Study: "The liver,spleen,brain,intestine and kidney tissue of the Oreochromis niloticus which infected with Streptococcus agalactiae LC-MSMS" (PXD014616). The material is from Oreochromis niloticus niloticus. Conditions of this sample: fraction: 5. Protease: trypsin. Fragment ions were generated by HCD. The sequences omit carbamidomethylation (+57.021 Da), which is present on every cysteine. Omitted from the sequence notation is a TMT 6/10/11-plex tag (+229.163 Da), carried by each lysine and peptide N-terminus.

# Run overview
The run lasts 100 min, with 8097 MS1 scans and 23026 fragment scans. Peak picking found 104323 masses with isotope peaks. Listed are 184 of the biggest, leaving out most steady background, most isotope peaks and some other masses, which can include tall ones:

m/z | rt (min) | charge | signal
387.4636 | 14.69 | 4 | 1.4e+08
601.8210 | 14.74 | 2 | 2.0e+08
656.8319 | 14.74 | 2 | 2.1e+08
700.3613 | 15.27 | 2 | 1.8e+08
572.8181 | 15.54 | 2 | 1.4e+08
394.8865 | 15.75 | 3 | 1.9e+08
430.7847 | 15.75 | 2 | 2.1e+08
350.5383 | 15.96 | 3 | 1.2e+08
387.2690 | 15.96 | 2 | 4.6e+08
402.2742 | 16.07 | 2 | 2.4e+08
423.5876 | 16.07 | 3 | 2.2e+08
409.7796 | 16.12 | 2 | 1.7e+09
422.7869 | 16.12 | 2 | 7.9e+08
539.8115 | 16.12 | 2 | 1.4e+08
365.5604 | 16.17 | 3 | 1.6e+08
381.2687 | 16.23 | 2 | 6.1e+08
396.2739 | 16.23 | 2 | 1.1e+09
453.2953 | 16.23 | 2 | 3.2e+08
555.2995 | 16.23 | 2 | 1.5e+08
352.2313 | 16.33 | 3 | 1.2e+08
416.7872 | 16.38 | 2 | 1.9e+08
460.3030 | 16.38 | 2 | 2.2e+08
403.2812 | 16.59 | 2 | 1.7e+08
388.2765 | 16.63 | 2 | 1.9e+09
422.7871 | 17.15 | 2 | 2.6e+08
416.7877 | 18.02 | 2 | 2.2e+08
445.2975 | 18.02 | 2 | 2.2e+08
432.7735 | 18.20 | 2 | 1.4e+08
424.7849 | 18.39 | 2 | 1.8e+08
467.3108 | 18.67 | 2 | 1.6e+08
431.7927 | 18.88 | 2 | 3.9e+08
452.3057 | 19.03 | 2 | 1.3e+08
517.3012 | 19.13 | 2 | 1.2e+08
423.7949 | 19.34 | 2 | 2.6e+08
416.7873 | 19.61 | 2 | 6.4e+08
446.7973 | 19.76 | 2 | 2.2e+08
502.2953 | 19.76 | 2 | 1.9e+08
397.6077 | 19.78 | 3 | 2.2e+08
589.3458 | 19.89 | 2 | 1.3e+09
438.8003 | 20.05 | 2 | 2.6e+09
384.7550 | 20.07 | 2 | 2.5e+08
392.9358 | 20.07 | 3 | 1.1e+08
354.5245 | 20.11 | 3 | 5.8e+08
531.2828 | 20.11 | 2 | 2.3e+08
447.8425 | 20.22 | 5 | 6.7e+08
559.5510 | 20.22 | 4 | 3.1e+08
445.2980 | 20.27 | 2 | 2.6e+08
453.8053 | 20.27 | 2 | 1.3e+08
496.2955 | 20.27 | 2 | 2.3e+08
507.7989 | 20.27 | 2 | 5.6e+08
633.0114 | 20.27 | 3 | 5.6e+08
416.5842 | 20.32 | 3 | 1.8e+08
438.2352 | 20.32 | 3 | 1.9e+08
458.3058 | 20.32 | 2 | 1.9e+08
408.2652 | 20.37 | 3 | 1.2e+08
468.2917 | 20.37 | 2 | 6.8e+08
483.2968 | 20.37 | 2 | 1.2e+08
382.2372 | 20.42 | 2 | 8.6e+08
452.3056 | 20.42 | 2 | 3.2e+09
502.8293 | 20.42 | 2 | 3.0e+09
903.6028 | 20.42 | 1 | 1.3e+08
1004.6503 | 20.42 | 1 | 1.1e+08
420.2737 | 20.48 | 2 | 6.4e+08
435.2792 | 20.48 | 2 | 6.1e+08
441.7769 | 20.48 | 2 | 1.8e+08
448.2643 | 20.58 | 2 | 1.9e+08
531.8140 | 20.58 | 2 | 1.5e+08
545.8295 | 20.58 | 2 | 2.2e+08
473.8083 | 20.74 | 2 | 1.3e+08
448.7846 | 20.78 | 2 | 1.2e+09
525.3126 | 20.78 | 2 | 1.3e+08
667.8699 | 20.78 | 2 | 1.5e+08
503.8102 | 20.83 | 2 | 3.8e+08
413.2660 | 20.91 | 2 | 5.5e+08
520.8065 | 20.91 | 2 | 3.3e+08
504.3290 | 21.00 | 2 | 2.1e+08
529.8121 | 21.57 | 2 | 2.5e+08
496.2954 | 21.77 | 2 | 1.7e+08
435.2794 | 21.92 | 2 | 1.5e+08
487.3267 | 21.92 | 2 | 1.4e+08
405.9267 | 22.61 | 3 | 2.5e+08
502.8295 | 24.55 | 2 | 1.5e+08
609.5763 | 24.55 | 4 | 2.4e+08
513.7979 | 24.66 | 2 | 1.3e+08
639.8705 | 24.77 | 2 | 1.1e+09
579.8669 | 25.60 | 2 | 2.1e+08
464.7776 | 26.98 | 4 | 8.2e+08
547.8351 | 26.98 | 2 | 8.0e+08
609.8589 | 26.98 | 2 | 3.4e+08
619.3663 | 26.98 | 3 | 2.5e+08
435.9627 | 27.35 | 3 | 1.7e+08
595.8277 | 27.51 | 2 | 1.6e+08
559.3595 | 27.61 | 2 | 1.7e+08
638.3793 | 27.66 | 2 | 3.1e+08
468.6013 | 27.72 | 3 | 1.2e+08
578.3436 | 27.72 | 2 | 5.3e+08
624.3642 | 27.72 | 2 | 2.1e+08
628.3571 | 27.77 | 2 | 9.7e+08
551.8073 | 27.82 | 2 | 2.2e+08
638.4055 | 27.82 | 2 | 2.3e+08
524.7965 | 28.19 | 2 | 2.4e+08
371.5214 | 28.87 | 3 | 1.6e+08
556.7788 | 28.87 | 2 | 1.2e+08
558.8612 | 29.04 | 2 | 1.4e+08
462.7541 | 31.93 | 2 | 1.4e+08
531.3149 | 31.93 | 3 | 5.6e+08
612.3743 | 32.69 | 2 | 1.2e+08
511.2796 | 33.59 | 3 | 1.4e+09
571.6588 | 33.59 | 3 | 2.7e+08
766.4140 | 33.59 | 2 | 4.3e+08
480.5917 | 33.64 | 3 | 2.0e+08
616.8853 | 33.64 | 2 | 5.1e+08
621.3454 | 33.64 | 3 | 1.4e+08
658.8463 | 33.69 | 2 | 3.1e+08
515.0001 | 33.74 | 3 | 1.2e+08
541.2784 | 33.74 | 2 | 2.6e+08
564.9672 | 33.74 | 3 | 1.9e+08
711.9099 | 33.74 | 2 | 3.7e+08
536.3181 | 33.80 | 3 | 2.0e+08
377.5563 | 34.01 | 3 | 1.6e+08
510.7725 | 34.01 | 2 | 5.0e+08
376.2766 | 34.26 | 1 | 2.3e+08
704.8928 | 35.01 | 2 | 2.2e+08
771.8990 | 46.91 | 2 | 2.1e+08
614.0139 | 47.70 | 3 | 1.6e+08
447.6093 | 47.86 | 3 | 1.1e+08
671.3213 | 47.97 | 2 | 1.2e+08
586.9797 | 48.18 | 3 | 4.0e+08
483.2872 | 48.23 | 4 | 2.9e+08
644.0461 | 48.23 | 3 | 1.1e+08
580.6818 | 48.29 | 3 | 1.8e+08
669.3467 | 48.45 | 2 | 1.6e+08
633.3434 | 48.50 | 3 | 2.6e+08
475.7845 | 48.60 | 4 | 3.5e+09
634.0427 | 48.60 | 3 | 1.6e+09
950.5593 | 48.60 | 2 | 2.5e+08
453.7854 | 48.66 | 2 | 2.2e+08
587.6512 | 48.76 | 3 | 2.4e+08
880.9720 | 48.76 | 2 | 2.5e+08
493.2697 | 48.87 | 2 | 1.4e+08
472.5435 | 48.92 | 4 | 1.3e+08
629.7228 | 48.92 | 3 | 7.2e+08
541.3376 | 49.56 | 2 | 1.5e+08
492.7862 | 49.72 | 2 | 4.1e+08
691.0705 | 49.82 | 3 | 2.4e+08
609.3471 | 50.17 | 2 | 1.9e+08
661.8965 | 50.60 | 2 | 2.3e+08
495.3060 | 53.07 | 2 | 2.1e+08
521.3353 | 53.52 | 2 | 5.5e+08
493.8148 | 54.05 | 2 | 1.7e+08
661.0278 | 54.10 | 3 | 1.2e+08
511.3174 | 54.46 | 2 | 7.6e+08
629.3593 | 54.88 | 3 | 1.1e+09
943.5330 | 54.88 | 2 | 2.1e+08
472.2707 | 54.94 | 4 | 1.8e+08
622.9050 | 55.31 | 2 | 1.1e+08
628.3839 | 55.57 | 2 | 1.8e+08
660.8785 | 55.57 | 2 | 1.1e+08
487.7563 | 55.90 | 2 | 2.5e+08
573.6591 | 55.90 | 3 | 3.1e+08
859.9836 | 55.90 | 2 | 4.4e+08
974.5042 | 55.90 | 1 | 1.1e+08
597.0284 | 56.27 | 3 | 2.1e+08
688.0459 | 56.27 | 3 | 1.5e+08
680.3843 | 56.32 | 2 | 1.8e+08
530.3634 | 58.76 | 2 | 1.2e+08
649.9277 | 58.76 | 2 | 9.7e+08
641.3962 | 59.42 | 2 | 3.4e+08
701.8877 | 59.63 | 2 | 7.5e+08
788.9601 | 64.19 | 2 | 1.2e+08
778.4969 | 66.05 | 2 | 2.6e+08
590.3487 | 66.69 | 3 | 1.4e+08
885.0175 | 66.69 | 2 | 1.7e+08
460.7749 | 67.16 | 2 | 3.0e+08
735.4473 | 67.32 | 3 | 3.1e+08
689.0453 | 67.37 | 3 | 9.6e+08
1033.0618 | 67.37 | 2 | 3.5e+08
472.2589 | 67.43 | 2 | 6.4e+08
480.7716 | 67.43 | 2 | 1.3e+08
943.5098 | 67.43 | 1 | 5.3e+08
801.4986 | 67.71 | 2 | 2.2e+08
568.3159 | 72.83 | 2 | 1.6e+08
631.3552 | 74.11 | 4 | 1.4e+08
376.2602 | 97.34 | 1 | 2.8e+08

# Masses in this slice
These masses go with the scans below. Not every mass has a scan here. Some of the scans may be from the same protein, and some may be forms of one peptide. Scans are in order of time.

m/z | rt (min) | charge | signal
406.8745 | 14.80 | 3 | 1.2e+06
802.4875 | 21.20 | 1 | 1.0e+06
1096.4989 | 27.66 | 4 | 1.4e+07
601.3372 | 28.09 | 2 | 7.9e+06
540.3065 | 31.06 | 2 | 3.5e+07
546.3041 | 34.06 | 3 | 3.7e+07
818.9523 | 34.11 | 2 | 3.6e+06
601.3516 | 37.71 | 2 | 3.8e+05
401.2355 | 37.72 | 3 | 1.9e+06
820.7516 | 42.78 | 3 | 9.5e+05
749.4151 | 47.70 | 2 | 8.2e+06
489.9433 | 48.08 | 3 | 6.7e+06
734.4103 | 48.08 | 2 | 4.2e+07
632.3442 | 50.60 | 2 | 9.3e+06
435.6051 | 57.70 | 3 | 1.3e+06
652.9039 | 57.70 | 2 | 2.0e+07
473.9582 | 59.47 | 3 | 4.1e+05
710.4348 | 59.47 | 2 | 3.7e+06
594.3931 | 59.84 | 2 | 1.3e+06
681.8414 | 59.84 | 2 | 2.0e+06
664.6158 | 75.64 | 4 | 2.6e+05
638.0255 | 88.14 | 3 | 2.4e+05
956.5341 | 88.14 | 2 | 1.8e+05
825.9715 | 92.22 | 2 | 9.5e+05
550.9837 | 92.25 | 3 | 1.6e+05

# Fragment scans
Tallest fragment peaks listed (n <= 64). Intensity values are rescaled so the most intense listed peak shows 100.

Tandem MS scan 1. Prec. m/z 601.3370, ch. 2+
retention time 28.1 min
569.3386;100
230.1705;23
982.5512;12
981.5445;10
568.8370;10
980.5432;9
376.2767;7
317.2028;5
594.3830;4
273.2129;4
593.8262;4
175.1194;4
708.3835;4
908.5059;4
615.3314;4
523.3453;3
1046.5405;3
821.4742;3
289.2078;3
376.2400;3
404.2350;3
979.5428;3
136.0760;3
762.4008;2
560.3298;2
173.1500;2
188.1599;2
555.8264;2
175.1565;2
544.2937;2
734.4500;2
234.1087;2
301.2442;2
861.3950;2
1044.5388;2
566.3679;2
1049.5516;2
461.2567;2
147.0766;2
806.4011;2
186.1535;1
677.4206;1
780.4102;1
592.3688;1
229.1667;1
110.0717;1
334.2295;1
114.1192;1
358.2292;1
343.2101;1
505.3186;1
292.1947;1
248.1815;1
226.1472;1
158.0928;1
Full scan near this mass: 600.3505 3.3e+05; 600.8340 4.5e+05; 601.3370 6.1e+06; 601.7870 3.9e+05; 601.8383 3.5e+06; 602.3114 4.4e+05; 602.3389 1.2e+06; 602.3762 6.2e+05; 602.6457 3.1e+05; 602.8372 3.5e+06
Matched peaks:
  376.2767 y1 +K
  523.3453 y2 +F
  594.3830 y3 +A
  317.2028 b1 +S
  404.2350 b2 +S
  461.2567 b3 +G
  677.4206 y4-CH4SO
  821.4742 y6-CH4SO
  544.2937 b4-CH4SO
  615.3314 b5-CH4SO
  762.4008 b6-CH4SO
  289.2078 a1
  376.2400 a2
  569.3386 prec-CH4SO^2
  230.1705 intact tag
Possible peptides: {"SSGM(+15.99)AFK": 0.90}

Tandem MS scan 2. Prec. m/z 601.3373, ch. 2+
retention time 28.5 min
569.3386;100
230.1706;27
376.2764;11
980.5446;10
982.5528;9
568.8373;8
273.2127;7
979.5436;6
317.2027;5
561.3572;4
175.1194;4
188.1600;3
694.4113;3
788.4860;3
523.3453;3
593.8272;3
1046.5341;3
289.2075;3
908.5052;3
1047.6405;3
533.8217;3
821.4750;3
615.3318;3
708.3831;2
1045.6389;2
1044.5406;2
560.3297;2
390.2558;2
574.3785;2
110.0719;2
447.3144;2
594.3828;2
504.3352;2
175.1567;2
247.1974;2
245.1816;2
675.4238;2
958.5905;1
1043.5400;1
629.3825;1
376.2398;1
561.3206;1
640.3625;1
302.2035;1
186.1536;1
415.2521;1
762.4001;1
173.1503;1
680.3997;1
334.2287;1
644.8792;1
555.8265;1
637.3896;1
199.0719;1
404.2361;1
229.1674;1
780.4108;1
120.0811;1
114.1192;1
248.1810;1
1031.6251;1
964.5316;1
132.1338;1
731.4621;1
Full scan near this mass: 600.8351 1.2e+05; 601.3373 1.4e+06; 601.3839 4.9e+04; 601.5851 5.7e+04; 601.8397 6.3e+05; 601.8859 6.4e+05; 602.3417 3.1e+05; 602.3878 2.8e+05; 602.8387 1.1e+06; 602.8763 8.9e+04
Same precursor as scan 1 and at about the same time. The peaks in common include scan 1's b1, b2, y1, y2 and y3.
Matched peaks:
  376.2764 y1 +K
  523.3453 y2 +F
  594.3828 y3 +A
  317.2027 b1 +S
  404.2361 b2 +S
  821.4750 y6-CH4SO
  615.3318 b5-CH4SO
  762.4001 b6-CH4SO
  289.2075 a1
  376.2398 a2
  569.3386 prec-CH4SO^2
  120.0811 imm F
  230.1706 intact tag
Possible peptides: {"SSGM(+15.99)AFK": 0.90}

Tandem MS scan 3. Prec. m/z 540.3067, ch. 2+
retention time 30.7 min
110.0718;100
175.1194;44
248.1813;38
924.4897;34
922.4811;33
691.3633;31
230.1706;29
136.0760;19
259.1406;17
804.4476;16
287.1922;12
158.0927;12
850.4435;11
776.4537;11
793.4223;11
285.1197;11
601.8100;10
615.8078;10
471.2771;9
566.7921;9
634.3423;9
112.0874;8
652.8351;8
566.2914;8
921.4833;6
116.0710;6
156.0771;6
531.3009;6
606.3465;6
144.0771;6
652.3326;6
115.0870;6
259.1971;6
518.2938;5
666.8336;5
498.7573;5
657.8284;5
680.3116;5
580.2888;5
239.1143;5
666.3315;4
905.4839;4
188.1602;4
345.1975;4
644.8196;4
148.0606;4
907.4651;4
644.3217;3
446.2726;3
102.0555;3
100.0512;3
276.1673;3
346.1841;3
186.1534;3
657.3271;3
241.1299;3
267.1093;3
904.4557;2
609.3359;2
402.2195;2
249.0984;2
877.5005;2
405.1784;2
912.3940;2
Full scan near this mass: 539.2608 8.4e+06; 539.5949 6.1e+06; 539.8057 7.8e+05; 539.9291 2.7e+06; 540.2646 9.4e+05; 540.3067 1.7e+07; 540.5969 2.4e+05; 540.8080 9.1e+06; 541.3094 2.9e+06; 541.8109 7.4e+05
Matched peaks:
  175.1194 y1 +R
  276.1673 y2 +T
  446.2726 y4 +GL
  609.3359 y5 +Y
  793.4223 y7 +PS
  287.1922 b1 +G
  471.2771 b3 +PS
  634.3423 b4 +Y
  691.3633 b5 +G
  804.4476 b6 +L
  158.0927 y1-NH3
  259.1406 y2-NH3
  259.1971 a1
  606.3465 a4
  776.4537 a6
  531.3009 prec-H2O^2
  405.1784 internal-PSYG
  112.0874 imm R-NH3
  136.0760 imm Y
  230.1706 intact tag
Possible peptides: {"GPSYGLTR": 0.99}

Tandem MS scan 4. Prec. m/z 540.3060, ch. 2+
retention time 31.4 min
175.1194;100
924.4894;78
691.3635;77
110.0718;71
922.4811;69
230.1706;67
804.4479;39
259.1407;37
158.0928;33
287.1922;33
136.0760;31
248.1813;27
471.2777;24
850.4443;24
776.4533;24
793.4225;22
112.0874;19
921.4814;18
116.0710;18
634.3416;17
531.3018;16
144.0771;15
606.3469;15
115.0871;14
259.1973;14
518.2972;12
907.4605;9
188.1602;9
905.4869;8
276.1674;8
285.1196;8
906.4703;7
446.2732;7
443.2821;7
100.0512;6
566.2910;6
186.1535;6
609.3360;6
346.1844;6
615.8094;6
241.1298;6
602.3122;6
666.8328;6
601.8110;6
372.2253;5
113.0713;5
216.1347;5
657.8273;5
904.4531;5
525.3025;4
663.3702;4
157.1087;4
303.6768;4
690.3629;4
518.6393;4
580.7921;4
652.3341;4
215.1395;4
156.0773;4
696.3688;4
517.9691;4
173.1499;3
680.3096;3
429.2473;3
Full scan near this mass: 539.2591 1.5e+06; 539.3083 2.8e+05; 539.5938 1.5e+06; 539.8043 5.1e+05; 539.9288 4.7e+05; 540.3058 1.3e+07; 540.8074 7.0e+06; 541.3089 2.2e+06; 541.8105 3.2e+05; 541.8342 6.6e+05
Same precursor as scan 3. The peaks in common include that scan's b4, b5, b6, y1, y2, y4, y5 and y7.
Matched peaks:
  175.1194 y1 +R
  276.1674 y2 +T
  446.2732 y4 +GL
  609.3360 y5 +Y
  696.3688 y6 +S
  793.4225 y7 +P
  287.1922 b1 +G
  471.2777 b3 +PS
  634.3416 b4 +Y
  691.3635 b5 +G
  804.4479 b6 +L
  905.4869 b7 +T
  157.1087 y1-H2O
  158.0928 y1-NH3
  259.1407 y2-NH3
  372.2253 y3-NH3
  429.2473 y4-NH3
  259.1973 a1
  443.2821 a3
  606.3469 a4
  663.3702 a5
  776.4533 a6
  531.3018 prec-H2O^2
  215.1395 internal-LT
  112.0874 imm R-NH3
  136.0760 imm Y
  230.1706 intact tag
Possible peptides: {"GPSYGLTR": 0.99}

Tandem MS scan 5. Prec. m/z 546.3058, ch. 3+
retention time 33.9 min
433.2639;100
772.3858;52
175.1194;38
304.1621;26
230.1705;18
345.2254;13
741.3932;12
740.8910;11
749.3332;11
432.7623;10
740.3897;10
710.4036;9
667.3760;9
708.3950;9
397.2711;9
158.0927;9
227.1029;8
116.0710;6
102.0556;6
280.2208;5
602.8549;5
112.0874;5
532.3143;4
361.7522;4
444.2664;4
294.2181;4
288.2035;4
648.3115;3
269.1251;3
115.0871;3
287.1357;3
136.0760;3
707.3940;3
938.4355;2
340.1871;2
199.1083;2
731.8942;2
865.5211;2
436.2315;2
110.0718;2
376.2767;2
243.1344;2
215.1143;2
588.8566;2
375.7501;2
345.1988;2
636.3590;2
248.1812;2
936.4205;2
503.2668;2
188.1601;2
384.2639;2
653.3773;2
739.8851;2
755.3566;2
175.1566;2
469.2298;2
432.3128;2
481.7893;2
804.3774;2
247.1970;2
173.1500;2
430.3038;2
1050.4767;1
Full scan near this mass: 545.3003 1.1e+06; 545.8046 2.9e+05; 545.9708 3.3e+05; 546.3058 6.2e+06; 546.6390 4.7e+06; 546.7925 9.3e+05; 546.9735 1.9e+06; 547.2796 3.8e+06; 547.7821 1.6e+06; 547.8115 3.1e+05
Matched peaks:
  175.1194 y1 +R
  304.1621 y2 +E
  772.3858 y6
  1050.4767 y8 +YD
  294.2181 b1^2 +K
  375.7501 b2^2 +Y
  865.5211 b3 +D
  433.2639 b3^2
  481.7893 b4^2 +P
  602.8549 b6^2 +EL
  667.3760 b7^2 +E
  731.8942 b8^2 +E
  158.0927 y1-NH3
  287.1357 y2-NH3
  755.3566 y6-NH3
  199.1083 internal-PE-CO
  227.1029 internal-PE
  243.1344 internal-EL
  340.1871 internal-PEL
  469.2298 internal-PELE
  102.0556 imm E
  112.0874 imm R-NH3
  136.0760 imm Y
  230.1705 intact tag
Possible peptides: {"KYDPELEER": 0.99}

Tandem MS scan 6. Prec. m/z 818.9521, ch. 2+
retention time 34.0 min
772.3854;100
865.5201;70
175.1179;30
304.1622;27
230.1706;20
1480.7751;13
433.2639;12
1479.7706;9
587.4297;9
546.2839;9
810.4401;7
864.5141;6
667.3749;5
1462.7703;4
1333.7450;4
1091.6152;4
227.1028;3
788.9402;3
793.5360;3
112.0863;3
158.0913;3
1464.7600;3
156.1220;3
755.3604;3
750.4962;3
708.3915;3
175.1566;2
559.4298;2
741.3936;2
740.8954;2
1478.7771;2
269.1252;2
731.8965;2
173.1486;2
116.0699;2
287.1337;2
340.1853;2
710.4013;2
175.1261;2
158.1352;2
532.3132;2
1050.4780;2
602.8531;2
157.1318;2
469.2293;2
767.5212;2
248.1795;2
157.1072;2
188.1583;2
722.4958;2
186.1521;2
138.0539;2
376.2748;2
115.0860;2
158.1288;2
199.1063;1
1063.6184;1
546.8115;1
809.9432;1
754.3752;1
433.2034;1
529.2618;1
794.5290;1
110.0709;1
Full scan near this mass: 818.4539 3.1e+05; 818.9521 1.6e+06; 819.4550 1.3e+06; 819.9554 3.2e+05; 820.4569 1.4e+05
The same neutral mass as scan 5, at another charge and at about the same time. The peaks in common include scan 5's b3, b6^2, b7^2, b8^2, y1, y2, y6 and y8.
Matched peaks:
  175.1179 y1 +R
  304.1622 y2 +E
  433.2034 y3 +E
  546.2839 y4 +L
  772.3854 y6 +PE
  1050.4780 y8 +YD
  587.4297 b1 +K
  750.4962 b2 +Y
  865.5201 b3 +D
  1091.6152 b5 +PE
  602.8531 b6^2 +L
  1333.7450 b7 +E
  667.3749 b7^2
  731.8965 b8^2 +E
  157.1072 y1-H2O
  158.0913 y1-NH3
  287.1337 y2-NH3
  529.2618 y4-NH3
  754.3752 y6-H2O
  755.3604 y6-NH3
  559.4298 a1
  722.4958 a2
  1063.6184 a5
  809.9432 prec-H2O^2
  810.4401 prec-NH3^2
  199.1063 internal-PE-CO
  227.1028 internal-PE
  340.1853 internal-PEL
  469.2293 internal-PELE
  112.0863 imm R-NH3
  230.1706 intact tag
Possible peptides: {"KYDPELEER": 0.99}

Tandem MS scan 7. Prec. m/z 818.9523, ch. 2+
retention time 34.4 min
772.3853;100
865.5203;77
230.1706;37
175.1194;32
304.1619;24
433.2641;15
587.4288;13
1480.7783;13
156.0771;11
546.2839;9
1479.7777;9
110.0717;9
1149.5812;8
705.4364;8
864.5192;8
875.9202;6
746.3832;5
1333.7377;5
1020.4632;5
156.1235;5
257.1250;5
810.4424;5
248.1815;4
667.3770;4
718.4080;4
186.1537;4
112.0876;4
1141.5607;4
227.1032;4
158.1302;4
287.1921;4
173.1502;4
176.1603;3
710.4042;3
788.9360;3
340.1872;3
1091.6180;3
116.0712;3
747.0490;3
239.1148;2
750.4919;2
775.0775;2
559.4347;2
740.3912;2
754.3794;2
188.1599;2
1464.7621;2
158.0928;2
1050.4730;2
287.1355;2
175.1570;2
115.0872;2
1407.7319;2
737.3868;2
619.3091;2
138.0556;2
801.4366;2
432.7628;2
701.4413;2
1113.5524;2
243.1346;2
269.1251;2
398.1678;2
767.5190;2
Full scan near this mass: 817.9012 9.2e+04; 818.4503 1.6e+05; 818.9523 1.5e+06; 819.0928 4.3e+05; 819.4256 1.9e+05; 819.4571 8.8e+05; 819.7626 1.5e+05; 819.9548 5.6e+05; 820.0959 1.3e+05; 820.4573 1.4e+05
Same precursor as scan 6 and at about the same time. Recurring here: scan 6's b5, b7, b7^2, y1, y2, y4, y6 and y8.
Matched peaks:
  175.1194 y1 +R
  304.1619 y2 +E
  546.2839 y4 +LE
  772.3853 y6 +PE
  1050.4730 y8 +YD
  587.4288 b1 +K
  750.4919 b2 +Y
  865.5203 b3 +D
  1091.6180 b5 +PE
  1333.7377 b7 +LE
  667.3770 b7^2
  158.0928 y1-NH3
  287.1355 y2-NH3
  754.3794 y6-H2O
  559.4347 a1
  810.4424 prec-NH3^2
  227.1032 internal-PE
  243.1346 internal-EL
  340.1872 internal-PEL
  112.0876 imm R-NH3
  230.1706 intact tag
Possible peptides: {"KYDPELEER": 0.99}

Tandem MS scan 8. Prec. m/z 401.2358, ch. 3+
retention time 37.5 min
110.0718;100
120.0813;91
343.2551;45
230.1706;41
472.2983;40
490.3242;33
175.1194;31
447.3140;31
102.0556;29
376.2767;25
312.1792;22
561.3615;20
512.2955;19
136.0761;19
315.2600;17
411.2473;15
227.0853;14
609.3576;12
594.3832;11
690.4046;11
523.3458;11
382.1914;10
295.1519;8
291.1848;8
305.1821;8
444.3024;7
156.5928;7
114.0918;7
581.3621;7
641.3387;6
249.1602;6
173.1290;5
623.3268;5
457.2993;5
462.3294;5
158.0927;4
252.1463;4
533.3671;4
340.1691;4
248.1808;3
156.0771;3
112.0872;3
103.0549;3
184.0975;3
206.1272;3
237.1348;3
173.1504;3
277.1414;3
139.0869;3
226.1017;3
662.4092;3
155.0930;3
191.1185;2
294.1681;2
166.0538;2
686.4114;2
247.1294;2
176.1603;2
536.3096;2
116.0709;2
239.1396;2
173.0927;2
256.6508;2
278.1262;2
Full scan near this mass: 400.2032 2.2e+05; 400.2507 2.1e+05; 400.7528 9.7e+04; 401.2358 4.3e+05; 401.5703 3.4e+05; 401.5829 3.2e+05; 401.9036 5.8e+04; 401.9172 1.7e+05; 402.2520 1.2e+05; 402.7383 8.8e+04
Matched peaks:
  175.1194 y1 +R
  312.1792 y2 +H
  156.5928 y2^2
  411.2473 y3 +V
  206.1272 y3^2
  512.2955 y4 +T
  256.6508 y4^2
  641.3387 y5 +E
  343.2551 b1 +I
  490.3242 b2 +F
  561.3615 b3 +A
  690.4046 b4 +E
  158.0927 y1-NH3
  294.1681 y2-H2O
  295.1519 y2-NH3
  623.3268 y5-H2O
  315.2600 a1
  462.3294 a2
  533.3671 a3
  662.4092 a4
  237.1348 internal-VH
  102.0556 imm E
  110.0718 imm H
  112.0872 imm R-NH3
  120.0813 imm F
  230.1706 intact tag
Possible peptides: {"IFAETVHR": 0.99}

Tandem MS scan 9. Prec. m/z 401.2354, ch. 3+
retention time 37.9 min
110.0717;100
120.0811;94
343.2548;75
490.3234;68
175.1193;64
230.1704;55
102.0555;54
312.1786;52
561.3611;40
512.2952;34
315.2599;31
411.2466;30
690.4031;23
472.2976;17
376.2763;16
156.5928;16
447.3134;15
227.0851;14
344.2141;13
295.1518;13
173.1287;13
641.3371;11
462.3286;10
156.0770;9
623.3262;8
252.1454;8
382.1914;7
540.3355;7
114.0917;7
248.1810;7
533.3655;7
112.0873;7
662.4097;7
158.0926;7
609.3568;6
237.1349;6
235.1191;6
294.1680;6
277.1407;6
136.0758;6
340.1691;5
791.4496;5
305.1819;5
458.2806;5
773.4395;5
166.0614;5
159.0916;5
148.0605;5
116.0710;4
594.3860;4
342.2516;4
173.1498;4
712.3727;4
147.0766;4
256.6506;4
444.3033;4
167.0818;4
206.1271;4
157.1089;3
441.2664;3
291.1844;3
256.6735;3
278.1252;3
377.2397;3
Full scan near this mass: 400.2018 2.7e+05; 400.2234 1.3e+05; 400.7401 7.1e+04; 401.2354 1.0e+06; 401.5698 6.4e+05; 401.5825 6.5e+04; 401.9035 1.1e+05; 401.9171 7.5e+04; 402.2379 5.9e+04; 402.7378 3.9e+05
Same precursor as scan 8 and at about the same time. Recurring here: that scan's y1, y2, y2^2, y3, y3^2, y4, y4^2 and y5.
Matched peaks:
  175.1193 y1 +R
  312.1786 y2 +H
  156.5928 y2^2
  411.2466 y3 +V
  206.1271 y3^2
  512.2952 y4 +T
  256.6506 y4^2
  641.3371 y5 +E
  712.3727 y6 +A
  343.2548 b1 +I
  490.3234 b2 +F
  561.3611 b3 +A
  690.4031 b4 +E
  791.4496 b5 +T
  157.1089 y1-H2O
  158.0926 y1-NH3
  294.1680 y2-H2O
  295.1518 y2-NH3
  623.3262 y5-H2O
  773.4395 b5-H2O
  315.2599 a1
  462.3286 a2
  533.3655 a3
  662.4097 a4
  237.1349 internal-VH
  102.0555 imm E
  110.0717 imm H
  112.0873 imm R-NH3
  120.0811 imm F
  230.1704 intact tag
Possible peptides: {"IFAETVHR": 0.99}

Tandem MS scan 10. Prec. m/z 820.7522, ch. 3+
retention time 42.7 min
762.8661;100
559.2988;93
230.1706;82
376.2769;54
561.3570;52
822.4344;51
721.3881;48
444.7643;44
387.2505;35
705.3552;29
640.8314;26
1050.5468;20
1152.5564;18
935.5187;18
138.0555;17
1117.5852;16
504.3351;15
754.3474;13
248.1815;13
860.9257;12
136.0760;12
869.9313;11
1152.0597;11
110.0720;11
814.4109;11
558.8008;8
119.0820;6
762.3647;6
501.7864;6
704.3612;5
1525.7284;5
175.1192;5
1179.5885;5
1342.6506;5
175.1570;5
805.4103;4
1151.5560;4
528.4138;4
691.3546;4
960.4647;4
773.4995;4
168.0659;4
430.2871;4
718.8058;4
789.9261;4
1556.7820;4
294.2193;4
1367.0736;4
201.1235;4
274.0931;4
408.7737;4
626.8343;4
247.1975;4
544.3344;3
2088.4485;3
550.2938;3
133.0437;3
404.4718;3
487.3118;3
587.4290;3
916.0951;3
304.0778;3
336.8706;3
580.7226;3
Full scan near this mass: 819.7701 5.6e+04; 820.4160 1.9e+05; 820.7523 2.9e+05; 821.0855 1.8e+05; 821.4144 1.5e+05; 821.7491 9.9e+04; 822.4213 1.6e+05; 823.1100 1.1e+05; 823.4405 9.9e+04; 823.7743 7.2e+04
Matched peaks:
  376.2769 y1 +K
  504.3351 y2 +Q
  561.3570 y3 +G
  721.3881 y4 +C
  822.4344 y5 +T
  935.5187 y6 +L
  1050.5468 y7 +D
  1179.5885 y8 +E
  1342.6506 y9 +Y
  587.4290 b1 +K
  294.2193 b1^2
  773.4995 b3 +AD
  387.2505 b3^2
  444.7643 b4^2 +D
  501.7864 b5^2 +N
  1117.5852 b6 +D
  559.2988 b6^2
  640.8314 b7^2 +Y
  705.3552 b8^2 +E
  762.8661 b9^2 +D
  869.9313 b11^2 +LT
  487.3118 y2-NH3
  544.3344 y3-NH3
  704.3612 y4-NH3
  805.4103 y5-NH3
  550.2938 b6-H2O^2
  754.3474 b9-NH3^2
  860.9257 b11-H2O^2
  814.4109 prec-H2O^3
  133.0437 imm C(cam)
  136.0760 imm Y
  230.1706 intact tag
Possible peptides: {"KADDNDYEDLTCGQK picked at isotope +1": 0.99}

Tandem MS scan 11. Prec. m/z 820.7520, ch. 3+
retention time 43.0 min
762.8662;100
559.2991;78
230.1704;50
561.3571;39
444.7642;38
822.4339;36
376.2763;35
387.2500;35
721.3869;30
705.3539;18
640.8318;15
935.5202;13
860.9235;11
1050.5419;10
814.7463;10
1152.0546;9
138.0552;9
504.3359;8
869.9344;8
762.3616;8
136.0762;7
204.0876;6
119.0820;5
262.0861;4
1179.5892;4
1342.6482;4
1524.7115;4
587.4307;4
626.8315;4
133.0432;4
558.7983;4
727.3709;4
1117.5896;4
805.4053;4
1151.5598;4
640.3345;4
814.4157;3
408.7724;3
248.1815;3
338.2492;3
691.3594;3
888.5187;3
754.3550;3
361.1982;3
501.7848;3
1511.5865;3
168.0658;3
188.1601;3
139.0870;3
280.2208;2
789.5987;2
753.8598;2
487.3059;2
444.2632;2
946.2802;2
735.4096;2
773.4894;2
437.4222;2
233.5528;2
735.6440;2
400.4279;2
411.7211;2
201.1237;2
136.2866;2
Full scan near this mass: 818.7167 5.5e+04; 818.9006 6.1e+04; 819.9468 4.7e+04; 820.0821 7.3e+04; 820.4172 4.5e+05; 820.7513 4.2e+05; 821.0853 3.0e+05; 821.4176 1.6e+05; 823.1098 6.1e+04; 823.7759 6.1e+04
Matched peaks:
  376.2763 y1 +K
  504.3359 y2 +Q
  561.3571 y3 +G
  721.3869 y4 +C
  361.1982 y4^2
  822.4339 y5 +T
  411.7211 y5^2
  935.5202 y6 +L
  1050.5419 y7 +D
  1179.5892 y8 +E
  1342.6482 y9 +Y
  587.4307 b1 +K
  773.4894 b3 +AD
  387.2500 b3^2
  888.5187 b4 +D
  444.7642 b4^2
  501.7848 b5^2 +N
  1117.5896 b6 +D
  559.2991 b6^2
  640.8318 b7^2 +Y
  705.3539 b8^2 +E
  1524.7115 b9 +D
  762.8662 b9^2
  869.9344 b11^2 +LT
  487.3059 y2-NH3
  805.4053 y5-NH3
  753.8598 b9-H2O^2
  754.3550 b9-NH3^2
  860.9235 b11-H2O^2
  814.4157 prec-H2O^3
  814.7463 prec-NH3^3
  262.0861 internal-TC
  133.0432 imm C(cam)
  136.0762 imm Y
  230.1704 intact tag
Possible peptides: {"KADDNDYEDLTCGQK picked at isotope +1": 0.99}

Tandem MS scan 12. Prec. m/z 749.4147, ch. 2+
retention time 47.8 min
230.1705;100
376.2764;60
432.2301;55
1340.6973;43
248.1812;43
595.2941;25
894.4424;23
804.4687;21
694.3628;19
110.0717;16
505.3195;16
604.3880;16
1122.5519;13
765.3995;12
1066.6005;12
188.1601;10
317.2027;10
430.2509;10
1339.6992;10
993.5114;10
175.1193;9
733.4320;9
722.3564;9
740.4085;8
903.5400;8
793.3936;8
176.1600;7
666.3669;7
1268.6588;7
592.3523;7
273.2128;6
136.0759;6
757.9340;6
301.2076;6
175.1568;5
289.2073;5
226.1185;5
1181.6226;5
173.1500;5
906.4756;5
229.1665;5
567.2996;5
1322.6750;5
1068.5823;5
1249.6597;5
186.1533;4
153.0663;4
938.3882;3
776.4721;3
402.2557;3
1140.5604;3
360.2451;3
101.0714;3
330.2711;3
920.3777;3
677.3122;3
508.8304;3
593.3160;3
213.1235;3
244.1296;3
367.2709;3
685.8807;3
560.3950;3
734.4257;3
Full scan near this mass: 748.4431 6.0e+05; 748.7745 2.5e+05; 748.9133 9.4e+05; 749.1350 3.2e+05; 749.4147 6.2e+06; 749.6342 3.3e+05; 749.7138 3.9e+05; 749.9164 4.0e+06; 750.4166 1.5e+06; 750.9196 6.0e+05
Matched peaks:
  376.2764 y1 +K
  505.3195 y2 +E
  604.3880 y3 +V
  733.4320 y4 +E
  804.4687 y5 +A
  903.5400 y6 +V
  1066.6005 y7 +Y
  1181.6226 y8 +D
  317.2027 b1 +S
  432.2301 b2 +D
  595.2941 b3 +Y
  694.3628 b4 +V
  765.3995 b5 +A
  894.4424 b6 +E
  993.5114 b7 +V
  1122.5519 b8 +E
  289.2073 a1
  567.2996 a3
  666.3669 a4
  740.4085 prec-H2O^2
  136.0759 imm Y
  230.1705 intact tag
Possible peptides: {"SDYVAEVEK": 0.99}

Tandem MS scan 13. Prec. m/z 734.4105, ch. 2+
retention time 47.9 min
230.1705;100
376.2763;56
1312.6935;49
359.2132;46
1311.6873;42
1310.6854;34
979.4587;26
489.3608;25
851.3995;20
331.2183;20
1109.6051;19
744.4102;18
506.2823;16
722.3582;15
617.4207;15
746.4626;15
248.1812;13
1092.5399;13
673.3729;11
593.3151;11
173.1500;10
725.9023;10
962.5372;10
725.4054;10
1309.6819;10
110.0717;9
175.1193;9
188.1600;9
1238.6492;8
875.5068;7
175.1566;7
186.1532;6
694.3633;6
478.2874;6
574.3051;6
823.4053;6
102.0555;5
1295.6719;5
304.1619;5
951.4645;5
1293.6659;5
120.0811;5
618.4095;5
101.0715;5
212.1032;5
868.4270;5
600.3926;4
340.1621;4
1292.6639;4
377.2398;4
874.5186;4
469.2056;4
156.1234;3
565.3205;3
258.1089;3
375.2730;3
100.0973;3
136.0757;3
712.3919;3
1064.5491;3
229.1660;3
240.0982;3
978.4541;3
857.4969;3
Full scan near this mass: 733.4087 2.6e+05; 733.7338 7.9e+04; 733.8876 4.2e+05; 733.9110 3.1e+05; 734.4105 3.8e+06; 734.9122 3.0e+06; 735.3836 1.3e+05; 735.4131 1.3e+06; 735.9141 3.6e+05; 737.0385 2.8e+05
Matched peaks:
  376.2763 y1 +K
  489.3608 y2 +L
  617.4207 y3 +Q
  746.4626 y4 +E
  875.5068 y5 +E
  962.5372 y6 +S
  1109.6051 y7 +F
  359.2132 b1 +E
  506.2823 b2 +F
  593.3151 b3 +S
  722.3582 b4 +E
  851.3995 b5 +E
  979.4587 b6 +Q
  1092.5399 b7 +L
  600.3926 y3-NH3
  857.4969 y5-H2O
  331.2183 a1
  478.2874 a2
  565.3205 a3
  694.3633 a4
  823.4053 a5
  951.4645 a6
  1064.5491 a7
  725.4054 prec-H2O^2
  725.9023 prec-NH3^2
  240.0982 internal-EQ-H2O
  258.1089 internal-EQ
  101.0715 imm Q
  102.0555 imm E
  120.0811 imm F
  230.1705 intact tag
Possible peptides: {"EFSEEQLK": 0.99}

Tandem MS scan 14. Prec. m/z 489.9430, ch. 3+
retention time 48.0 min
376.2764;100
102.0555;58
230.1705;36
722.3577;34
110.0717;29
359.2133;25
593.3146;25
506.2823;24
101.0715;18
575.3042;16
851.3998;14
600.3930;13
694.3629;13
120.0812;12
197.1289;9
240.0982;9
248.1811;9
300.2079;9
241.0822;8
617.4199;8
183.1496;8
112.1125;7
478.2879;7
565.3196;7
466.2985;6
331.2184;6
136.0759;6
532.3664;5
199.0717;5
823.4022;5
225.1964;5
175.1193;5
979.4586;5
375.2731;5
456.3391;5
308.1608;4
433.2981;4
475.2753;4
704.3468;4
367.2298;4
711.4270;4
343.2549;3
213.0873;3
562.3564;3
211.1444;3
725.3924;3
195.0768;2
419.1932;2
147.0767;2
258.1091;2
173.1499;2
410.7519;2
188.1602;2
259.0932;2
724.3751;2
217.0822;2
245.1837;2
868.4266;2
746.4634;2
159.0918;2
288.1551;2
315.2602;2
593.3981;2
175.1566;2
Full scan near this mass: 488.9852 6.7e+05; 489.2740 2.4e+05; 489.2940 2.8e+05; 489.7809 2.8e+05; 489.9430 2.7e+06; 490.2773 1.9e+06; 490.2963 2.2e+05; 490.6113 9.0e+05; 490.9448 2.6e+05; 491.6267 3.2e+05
The same neutral mass as scan 13, in a different charge state and at about the same time. The peaks in common include scan 13's b2, b3, b4, b5, b6, y1, y3 and y4.
Matched peaks:
  376.2764 y1 +K
  245.1837 y2^2 +L
  617.4199 y3 +Q
  746.4634 y4 +E
  359.2133 b1 +E
  506.2823 b2 +F
  593.3146 b3 +S
  722.3577 b4 +E
  851.3998 b5 +E
  979.4586 b6 +Q
  600.3930 y3-NH3
  575.3042 b3-H2O
  704.3468 b4-H2O
  331.2184 a1
  478.2879 a2
  565.3196 a3
  694.3629 a4
  823.4022 a5
  199.0717 internal-SE-H2O
  217.0822 internal-SE
  240.0982 internal-EQ-H2O
  241.0822 internal-EE-H2O
  258.1091 internal-EQ
  259.0932 internal-EE
  101.0715 imm Q
  102.0555 imm E
  120.0812 imm F
  230.1705 intact tag
Possible peptides: {"EFSEEQLK": 0.99}

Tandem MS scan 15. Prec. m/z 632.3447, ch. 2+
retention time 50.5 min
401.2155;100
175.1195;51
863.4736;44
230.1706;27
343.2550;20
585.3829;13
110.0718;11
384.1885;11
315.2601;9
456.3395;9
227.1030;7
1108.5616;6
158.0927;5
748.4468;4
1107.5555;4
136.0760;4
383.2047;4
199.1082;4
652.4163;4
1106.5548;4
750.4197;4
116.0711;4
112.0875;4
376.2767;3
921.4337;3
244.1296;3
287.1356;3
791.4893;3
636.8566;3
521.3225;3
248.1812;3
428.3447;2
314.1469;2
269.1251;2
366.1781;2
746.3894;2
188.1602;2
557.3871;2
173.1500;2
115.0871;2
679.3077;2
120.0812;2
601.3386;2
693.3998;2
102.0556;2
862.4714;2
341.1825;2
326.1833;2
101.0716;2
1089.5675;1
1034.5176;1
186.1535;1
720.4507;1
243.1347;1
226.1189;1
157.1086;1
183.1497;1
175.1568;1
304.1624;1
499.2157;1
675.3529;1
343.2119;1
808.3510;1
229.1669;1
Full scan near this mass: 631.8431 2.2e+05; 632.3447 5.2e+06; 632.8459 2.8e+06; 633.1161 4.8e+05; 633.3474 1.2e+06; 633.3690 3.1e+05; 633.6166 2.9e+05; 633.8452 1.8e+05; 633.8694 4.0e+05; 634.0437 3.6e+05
Matched peaks:
  175.1195 y1 +R
  304.1624 y2 +E
  401.2155 y3 +P
  679.3077 y5 +YD
  808.3510 y6 +E
  921.4337 y7 +I
  343.2550 b1 +L
  456.3395 b2 +I
  585.3829 b3 +E
  748.4468 b4 +Y
  863.4736 b5 +D
  1089.5675 b7 +PE
  157.1086 y1-H2O
  158.0927 y1-NH3
  287.1356 y2-NH3
  383.2047 y3-H2O
  384.1885 y3-NH3
  499.2157 y4-NH3
  315.2601 a1
  428.3447 a2
  557.3871 a3
  720.4507 a4
  199.1082 internal-PE-CO
  227.1030 internal-PE
  243.1347 internal-IE
  102.0556 imm E
  112.0875 imm R-NH3
  136.0760 imm Y
  230.1706 intact tag
Possible peptides: {"LIEYDPER": 0.99}

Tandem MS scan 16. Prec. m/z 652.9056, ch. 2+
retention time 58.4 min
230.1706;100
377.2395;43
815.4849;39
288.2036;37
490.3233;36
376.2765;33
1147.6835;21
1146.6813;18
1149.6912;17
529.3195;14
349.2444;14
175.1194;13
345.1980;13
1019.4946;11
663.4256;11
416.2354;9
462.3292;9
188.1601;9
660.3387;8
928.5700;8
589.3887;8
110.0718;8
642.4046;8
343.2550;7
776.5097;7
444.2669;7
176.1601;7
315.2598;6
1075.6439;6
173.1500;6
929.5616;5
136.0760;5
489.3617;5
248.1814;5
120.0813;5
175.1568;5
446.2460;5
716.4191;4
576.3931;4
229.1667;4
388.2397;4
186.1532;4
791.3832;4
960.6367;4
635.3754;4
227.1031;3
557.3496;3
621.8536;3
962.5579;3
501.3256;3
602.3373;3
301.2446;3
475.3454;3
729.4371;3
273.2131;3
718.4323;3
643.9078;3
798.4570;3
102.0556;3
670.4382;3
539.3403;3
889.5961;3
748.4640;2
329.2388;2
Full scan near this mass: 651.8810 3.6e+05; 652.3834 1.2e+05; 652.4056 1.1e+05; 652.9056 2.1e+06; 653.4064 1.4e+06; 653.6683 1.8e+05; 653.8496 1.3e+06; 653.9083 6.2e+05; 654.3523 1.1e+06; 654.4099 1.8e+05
Matched peaks:
  376.2765 y1 +K
  589.3887 y3 +VN
  718.4323 y4 +E
  928.5700 y6 +LP
  377.2395 b1 +F
  490.3233 b2 +L
  716.4191 b4 +PE
  815.4849 b5 +V
  798.4570 y5-NH3
  349.2444 a1
  462.3292 a2
  102.0556 imm E
  120.0813 imm F
  230.1706 intact tag
Possible peptides: {"FLPEVNK": 0.98}

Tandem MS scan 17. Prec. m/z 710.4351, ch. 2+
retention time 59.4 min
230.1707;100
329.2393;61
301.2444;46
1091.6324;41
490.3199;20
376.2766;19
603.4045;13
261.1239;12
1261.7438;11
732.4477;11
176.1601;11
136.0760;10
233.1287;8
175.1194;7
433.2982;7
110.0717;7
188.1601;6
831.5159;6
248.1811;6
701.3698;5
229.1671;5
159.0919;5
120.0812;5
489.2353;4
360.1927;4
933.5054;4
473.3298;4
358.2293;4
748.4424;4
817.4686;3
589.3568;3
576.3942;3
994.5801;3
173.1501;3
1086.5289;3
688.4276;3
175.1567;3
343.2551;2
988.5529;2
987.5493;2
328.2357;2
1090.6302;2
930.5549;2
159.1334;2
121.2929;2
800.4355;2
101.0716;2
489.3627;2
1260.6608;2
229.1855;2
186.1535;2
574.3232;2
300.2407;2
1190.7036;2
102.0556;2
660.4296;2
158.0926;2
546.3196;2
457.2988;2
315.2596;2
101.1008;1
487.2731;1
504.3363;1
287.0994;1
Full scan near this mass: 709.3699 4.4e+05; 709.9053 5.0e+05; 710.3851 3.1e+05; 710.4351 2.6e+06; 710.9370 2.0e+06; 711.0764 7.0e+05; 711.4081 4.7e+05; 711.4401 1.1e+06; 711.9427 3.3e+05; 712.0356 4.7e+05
Matched peaks:
  376.2766 y1 +K
  433.2982 y2 +G
  490.3199 y3 +G
  603.4045 y4 +L
  732.4477 y5 +E
  831.5159 y6 +V
  994.5801 y7 +Y
  1091.6324 y8 +P
  546.3196 y8^2
  329.2393 b1 +V
  589.3568 b3 +PY
  688.4276 b4 +V
  817.4686 b5 +E
  930.5549 b6 +L
  301.2444 a1
  660.4296 a4
  233.1287 internal-PY-CO
  261.1239 internal-PY
  360.1927 internal-PYV
  489.2353 internal-PYVE
  102.0556 imm E
  136.0760 imm Y
  230.1707 intact tag
Possible peptides: {"VPYVELGGK": 0.99}

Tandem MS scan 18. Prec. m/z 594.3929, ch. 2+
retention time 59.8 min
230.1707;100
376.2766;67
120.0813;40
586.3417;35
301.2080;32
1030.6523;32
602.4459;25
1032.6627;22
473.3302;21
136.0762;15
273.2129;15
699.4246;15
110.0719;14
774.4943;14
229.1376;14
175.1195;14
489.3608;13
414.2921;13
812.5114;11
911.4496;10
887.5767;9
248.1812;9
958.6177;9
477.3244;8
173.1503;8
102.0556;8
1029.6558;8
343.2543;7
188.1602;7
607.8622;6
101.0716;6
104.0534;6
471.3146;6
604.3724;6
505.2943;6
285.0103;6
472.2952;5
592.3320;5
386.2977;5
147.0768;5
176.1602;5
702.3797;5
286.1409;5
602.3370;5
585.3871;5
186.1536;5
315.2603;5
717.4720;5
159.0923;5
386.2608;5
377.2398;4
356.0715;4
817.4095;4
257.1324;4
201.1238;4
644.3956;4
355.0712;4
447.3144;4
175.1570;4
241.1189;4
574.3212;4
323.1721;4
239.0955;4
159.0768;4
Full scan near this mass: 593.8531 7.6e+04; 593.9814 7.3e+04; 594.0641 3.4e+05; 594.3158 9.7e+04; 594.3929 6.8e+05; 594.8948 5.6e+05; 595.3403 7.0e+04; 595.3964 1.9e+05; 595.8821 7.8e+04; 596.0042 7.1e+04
Matched peaks:
  376.2766 y1 +K
  489.3608 y2 +I
  602.4459 y3 +L
  717.4720 y4 +D
  774.4943 y5 +G
  887.5767 y6 +L
  301.2080 b1 +A
  414.2921 b2 +L
  471.3146 b3 +G
  586.3417 b4 +D
  699.4246 b5 +L
  812.5114 b6 +I
  273.2129 a1
  386.2977 a2
  585.3871 prec-H2O^2
  286.1409 internal-LGD
  230.1707 intact tag
Possible peptides: {"ALGDLIK": 0.50, "ALGDLLK": 0.50}
These differ only by I and L, which have the same mass.

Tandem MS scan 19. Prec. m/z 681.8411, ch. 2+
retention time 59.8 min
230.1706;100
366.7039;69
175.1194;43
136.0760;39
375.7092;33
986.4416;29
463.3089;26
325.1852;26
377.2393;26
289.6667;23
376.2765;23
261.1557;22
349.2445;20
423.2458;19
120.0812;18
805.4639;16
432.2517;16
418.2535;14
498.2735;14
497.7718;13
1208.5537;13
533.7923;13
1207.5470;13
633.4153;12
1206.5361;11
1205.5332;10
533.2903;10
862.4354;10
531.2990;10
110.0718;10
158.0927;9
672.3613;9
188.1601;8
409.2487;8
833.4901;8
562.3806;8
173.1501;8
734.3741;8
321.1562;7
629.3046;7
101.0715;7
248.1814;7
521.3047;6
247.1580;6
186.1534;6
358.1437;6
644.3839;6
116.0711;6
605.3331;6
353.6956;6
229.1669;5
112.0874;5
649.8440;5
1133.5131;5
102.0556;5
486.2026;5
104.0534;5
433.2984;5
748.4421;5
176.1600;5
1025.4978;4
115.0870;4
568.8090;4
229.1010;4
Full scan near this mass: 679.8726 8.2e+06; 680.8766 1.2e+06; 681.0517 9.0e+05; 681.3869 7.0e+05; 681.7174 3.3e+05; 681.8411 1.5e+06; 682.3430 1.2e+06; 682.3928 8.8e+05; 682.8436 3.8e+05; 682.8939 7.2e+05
Matched peaks:
  175.1194 y1 +R
  629.3046 y4 +QYY
  986.4416 y7 +PME
  377.2393 b1 +F
  605.3331 b3 +PM
  734.3741 b4 +E
  862.4354 b5 +Q
  1025.4978 b6 +Y
  158.0927 y1-NH3
  321.1562 y2-NH3
  349.2445 a1
  358.1437 internal-PME
  486.2026 internal-PMEQ
  101.0715 imm Q
  102.0556 imm E
  104.0534 imm M
  112.0874 imm R-NH3
  120.0812 imm F
  136.0760 imm Y
  230.1706 intact tag
Possible peptides: {"FPMEQYYR": 0.99}

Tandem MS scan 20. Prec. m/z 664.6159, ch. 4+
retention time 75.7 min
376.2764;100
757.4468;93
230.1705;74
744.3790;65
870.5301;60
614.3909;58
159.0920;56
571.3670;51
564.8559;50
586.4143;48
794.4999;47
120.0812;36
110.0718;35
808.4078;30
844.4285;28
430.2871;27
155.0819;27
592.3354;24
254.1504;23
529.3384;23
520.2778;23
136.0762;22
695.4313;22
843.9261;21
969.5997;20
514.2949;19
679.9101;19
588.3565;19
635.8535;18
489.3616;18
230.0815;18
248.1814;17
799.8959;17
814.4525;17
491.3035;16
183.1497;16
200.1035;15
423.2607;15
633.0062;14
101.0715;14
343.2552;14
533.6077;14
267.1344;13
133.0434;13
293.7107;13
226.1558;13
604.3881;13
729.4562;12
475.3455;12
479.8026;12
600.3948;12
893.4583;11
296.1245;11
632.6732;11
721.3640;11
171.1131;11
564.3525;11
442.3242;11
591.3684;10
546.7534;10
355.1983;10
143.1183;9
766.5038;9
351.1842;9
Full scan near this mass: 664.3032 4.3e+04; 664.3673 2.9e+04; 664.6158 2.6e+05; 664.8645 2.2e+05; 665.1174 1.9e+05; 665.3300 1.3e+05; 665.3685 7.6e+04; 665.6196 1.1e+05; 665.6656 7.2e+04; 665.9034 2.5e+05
Matched peaks:
  376.2764 y1 +K
  491.3035 y2 +N(+0.98)
  588.3565 y3 +P
  814.4525 y5 +PE
  514.2949 y7^2 +GR
  592.3354 y9^2 +GV
  635.8535 y10^2 +S
  744.3790 y12^2 +CG
  808.4078 y13^2 +Q
  843.9261 y14^2 +A
  893.4583 y15^2 +V
  343.2552 b1 +L
  442.3242 b2 +V
  571.3670 b3 +E
  757.4468 b4 +W
  870.5301 b5 +I
  969.5997 b6 +V
  799.8959 y13-NH3^2
  729.4562 a4
  143.1183 internal-VA-CO
  171.1131 internal-VA
  200.1035 internal-AQ
  101.0715 imm Q
  133.0434 imm C(cam)
  159.0920 imm W
  230.1705 intact tag
  844.4285 y14^2 M+1
Possible peptides: {"LVEWIVAQCGSGVGRPEPN(+0.98)K": 0.99}

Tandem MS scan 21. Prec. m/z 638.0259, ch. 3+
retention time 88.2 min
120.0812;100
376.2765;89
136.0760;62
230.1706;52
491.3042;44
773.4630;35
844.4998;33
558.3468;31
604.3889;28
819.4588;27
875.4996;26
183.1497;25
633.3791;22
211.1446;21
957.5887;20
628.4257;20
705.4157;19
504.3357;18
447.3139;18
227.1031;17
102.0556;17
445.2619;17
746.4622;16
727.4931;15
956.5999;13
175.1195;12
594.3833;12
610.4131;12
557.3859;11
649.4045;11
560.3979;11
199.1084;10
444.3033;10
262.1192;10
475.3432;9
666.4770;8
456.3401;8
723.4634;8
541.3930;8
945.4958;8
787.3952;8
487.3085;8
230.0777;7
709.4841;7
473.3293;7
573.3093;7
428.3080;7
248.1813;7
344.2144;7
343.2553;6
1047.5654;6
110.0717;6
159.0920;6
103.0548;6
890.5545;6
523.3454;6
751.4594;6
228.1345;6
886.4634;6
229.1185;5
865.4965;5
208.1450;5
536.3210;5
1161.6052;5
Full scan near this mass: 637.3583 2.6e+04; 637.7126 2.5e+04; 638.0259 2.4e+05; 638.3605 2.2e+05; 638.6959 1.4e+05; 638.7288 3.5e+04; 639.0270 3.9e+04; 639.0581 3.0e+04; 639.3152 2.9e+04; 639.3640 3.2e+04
Matched peaks:
  376.2765 y1 +K
  491.3042 y2 +D
  604.3889 y3 +L
  751.4594 y4 +F
  865.4965 y5 +N
  344.2144 b1 +N
  445.2619 b2 +T
  558.3468 b3 +L
  705.4157 b4 +F
  819.4588 b5 +N
  1047.5654 b7 +LN(+0.98)
  1161.6052 b8 +N
  120.0812 imm F
  230.1706 intact tag
Possible peptides: {"NTLFNLN(+0.98)NFLDK": 0.85}

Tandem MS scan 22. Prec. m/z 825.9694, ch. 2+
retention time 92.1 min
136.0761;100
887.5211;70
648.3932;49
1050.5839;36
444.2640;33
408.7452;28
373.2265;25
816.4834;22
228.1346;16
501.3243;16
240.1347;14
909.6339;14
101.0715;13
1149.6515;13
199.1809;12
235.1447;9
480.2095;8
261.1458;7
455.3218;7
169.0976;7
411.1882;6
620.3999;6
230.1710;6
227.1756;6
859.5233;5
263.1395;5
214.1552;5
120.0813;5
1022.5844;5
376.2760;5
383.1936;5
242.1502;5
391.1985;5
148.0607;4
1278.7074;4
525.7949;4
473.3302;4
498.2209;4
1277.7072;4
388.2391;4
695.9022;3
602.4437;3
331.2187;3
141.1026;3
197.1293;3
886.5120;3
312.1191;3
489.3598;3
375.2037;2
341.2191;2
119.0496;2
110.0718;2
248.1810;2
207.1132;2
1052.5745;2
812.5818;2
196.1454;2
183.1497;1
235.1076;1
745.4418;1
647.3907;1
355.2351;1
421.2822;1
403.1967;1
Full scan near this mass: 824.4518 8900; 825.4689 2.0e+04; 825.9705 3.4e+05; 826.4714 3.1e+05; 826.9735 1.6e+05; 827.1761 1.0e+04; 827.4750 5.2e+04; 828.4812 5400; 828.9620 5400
Matched peaks:
  148.0607 y1 +E
  261.1458 y2 +I
  331.2187 b1 +T
  388.2391 b2 +G
  501.3243 b3 +L
  648.3932 b4 +F
  745.4418 b5 +P
  816.4834 b6 +A
  887.5211 b7 +A
  1050.5839 b8 +Y
  1149.6515 b9 +V
  1277.7072 b10 +Q
  473.3302 a3
  620.3999 a4
  859.5233 a7
  1022.5844 a8
  141.1026 internal-PA-CO
  169.0976 internal-PA
  199.1809 internal-LI-CO
  207.1132 internal-AY-CO
  214.1552 internal-QL-CO
  227.1756 internal-LI
  228.1346 internal-VQ
  235.1076 internal-AY
  235.1447 internal-YV-CO
  240.1347 internal-PAA
  242.1502 internal-QL
  263.1395 internal-YV
  341.2191 internal-VQL
  355.2351 internal-QLI
  391.1985 internal-YVQ
  403.1967 internal-PAAY
  101.0715 imm Q
  120.0813 imm F
  136.0761 imm Y
  230.1710 intact tag
  1278.7074 b10 M+1
Possible peptides: {"TGLFPAAYVQLIE": 0.99}

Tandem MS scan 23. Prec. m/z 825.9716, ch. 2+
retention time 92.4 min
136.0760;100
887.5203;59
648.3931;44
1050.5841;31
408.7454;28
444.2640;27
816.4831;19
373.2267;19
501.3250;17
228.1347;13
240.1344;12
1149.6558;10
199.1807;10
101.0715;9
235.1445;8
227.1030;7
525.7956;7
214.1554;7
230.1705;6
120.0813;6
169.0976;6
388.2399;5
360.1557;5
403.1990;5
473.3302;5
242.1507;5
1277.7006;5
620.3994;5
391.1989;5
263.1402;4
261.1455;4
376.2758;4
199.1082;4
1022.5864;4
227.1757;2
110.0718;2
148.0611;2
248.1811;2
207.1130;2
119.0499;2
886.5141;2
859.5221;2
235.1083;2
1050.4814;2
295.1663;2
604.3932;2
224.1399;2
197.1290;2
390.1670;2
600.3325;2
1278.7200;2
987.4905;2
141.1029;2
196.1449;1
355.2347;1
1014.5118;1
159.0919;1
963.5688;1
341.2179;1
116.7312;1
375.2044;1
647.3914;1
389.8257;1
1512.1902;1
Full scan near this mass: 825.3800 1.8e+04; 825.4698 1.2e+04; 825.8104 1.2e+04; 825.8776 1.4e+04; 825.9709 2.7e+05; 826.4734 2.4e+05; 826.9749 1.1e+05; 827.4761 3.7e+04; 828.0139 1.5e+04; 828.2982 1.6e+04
The same precursor as scan 22 and at about the same time. The peaks in common include that scan's b4, b6, b7, b8, b9, b10, y1 and y2.
Matched peaks:
  148.0611 y1 +E
  261.1455 y2 +I
  388.2399 b2 +TG
  501.3250 b3 +L
  648.3931 b4 +F
  816.4831 b6 +PA
  887.5203 b7 +A
  1050.5841 b8 +Y
  1149.6558 b9 +V
  1277.7006 b10 +Q
  473.3302 a3
  620.3994 a4
  859.5221 a7
  1022.5864 a8
  141.1029 internal-PA-CO
  169.0976 internal-PA
  199.1807 internal-LI-CO
  207.1130 internal-AY-CO
  214.1554 internal-QL-CO
  227.1757 internal-LI
  228.1347 internal-VQ
  235.1083 internal-AY
  235.1445 internal-YV-CO
  240.1344 internal-PAA
  242.1507 internal-QL
  263.1402 internal-YV
  341.2179 internal-VQL
  355.2347 internal-QLI
  391.1989 internal-YVQ
  403.1990 internal-PAAY
  101.0715 imm Q
  120.0813 imm F
  136.0760 imm Y
  230.1705 intact tag
Possible peptides: {"TGLFPAAYVQLIE": 0.99}

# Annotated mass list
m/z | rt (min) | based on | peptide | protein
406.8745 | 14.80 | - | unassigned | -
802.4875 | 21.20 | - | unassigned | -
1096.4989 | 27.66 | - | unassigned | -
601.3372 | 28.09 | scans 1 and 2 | SSGM(+15.99)AFK | TAGLN
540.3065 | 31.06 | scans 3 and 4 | GPSYGLTR | TAGLN
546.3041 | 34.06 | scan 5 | KYDPELEER | TAGLN
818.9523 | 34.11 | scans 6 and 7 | KYDPELEER | TAGLN
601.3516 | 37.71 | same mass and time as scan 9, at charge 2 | IFAETVHR | SLC27A4
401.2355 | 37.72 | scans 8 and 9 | IFAETVHR | SLC27A4
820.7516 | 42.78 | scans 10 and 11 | KADDNDYEDLTCGQK picked at isotope +1 | HCLS1
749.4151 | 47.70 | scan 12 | SDYVAEVEK | HCLS1
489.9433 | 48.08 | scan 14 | EFSEEQLK | TAGLN
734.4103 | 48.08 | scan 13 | EFSEEQLK | TAGLN
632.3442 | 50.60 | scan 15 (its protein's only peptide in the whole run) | LIEYDPER | DKC1 (rests on one peptide)
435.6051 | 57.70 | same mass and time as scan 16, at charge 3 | FLPEVNK | SLC27A4
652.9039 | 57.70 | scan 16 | FLPEVNK | SLC27A4
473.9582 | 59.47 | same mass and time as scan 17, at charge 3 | VPYVELGGK | SYT1
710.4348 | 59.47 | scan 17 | VPYVELGGK | SYT1
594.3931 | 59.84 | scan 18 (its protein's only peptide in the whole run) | ALGDLIK (I or L uncertain) | si:ch211-200p22.4 (rests on one peptide)
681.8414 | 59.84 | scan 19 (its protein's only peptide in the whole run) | FPMEQYYR | TSN (rests on one peptide)
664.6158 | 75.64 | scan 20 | LVEWIVAQCGSGVGRPEPN(+0.98)K | TAGLN
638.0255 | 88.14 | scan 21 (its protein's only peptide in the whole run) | NTLFNLN(+0.98)NFLDK | si:ch211-200p22.4 (rests on one peptide)
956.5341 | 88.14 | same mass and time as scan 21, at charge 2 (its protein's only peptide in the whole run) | NTLFNLN(+0.98)NFLDK | si:ch211-200p22.4 (rests on one peptide)
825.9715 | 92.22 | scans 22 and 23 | TGLFPAAYVQLIE | HCLS1
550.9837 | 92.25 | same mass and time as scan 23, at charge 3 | TGLFPAAYVQLIE | HCLS1

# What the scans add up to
- Scans 1, 2, 3, 4, 5, 6, 7, 13, 14 and 20: 5 peptides of Transgelin (TAGLN, A0A669BAB9). These scans cover residues 11-18, 27-55, 87-93 and 166-173 of its 207 residues.
- Scans 8, 9 and 16: 2 peptides of Arachidonate--CoA ligase (SLC27A4, A0A669EZA7). These scans cover residues 95-102 and 601-607 of its 660 residues.
- Scans 10, 11, 12, 22 and 23: 3 peptides of Hematopoietic cell-specific Lyn substrate 1 (HCLS1, I3ITS4). These scans cover residues 99-107, 467-481 and 523-535 of its 535 residues.
- Scans 18 and 21: 2 peptides of Phosphatidylinositol-binding clathrin assembly protein (si:ch211-200p22.4, A0A669EYX0). These scans cover residues 101-112 and 459-465 of its 630 residues.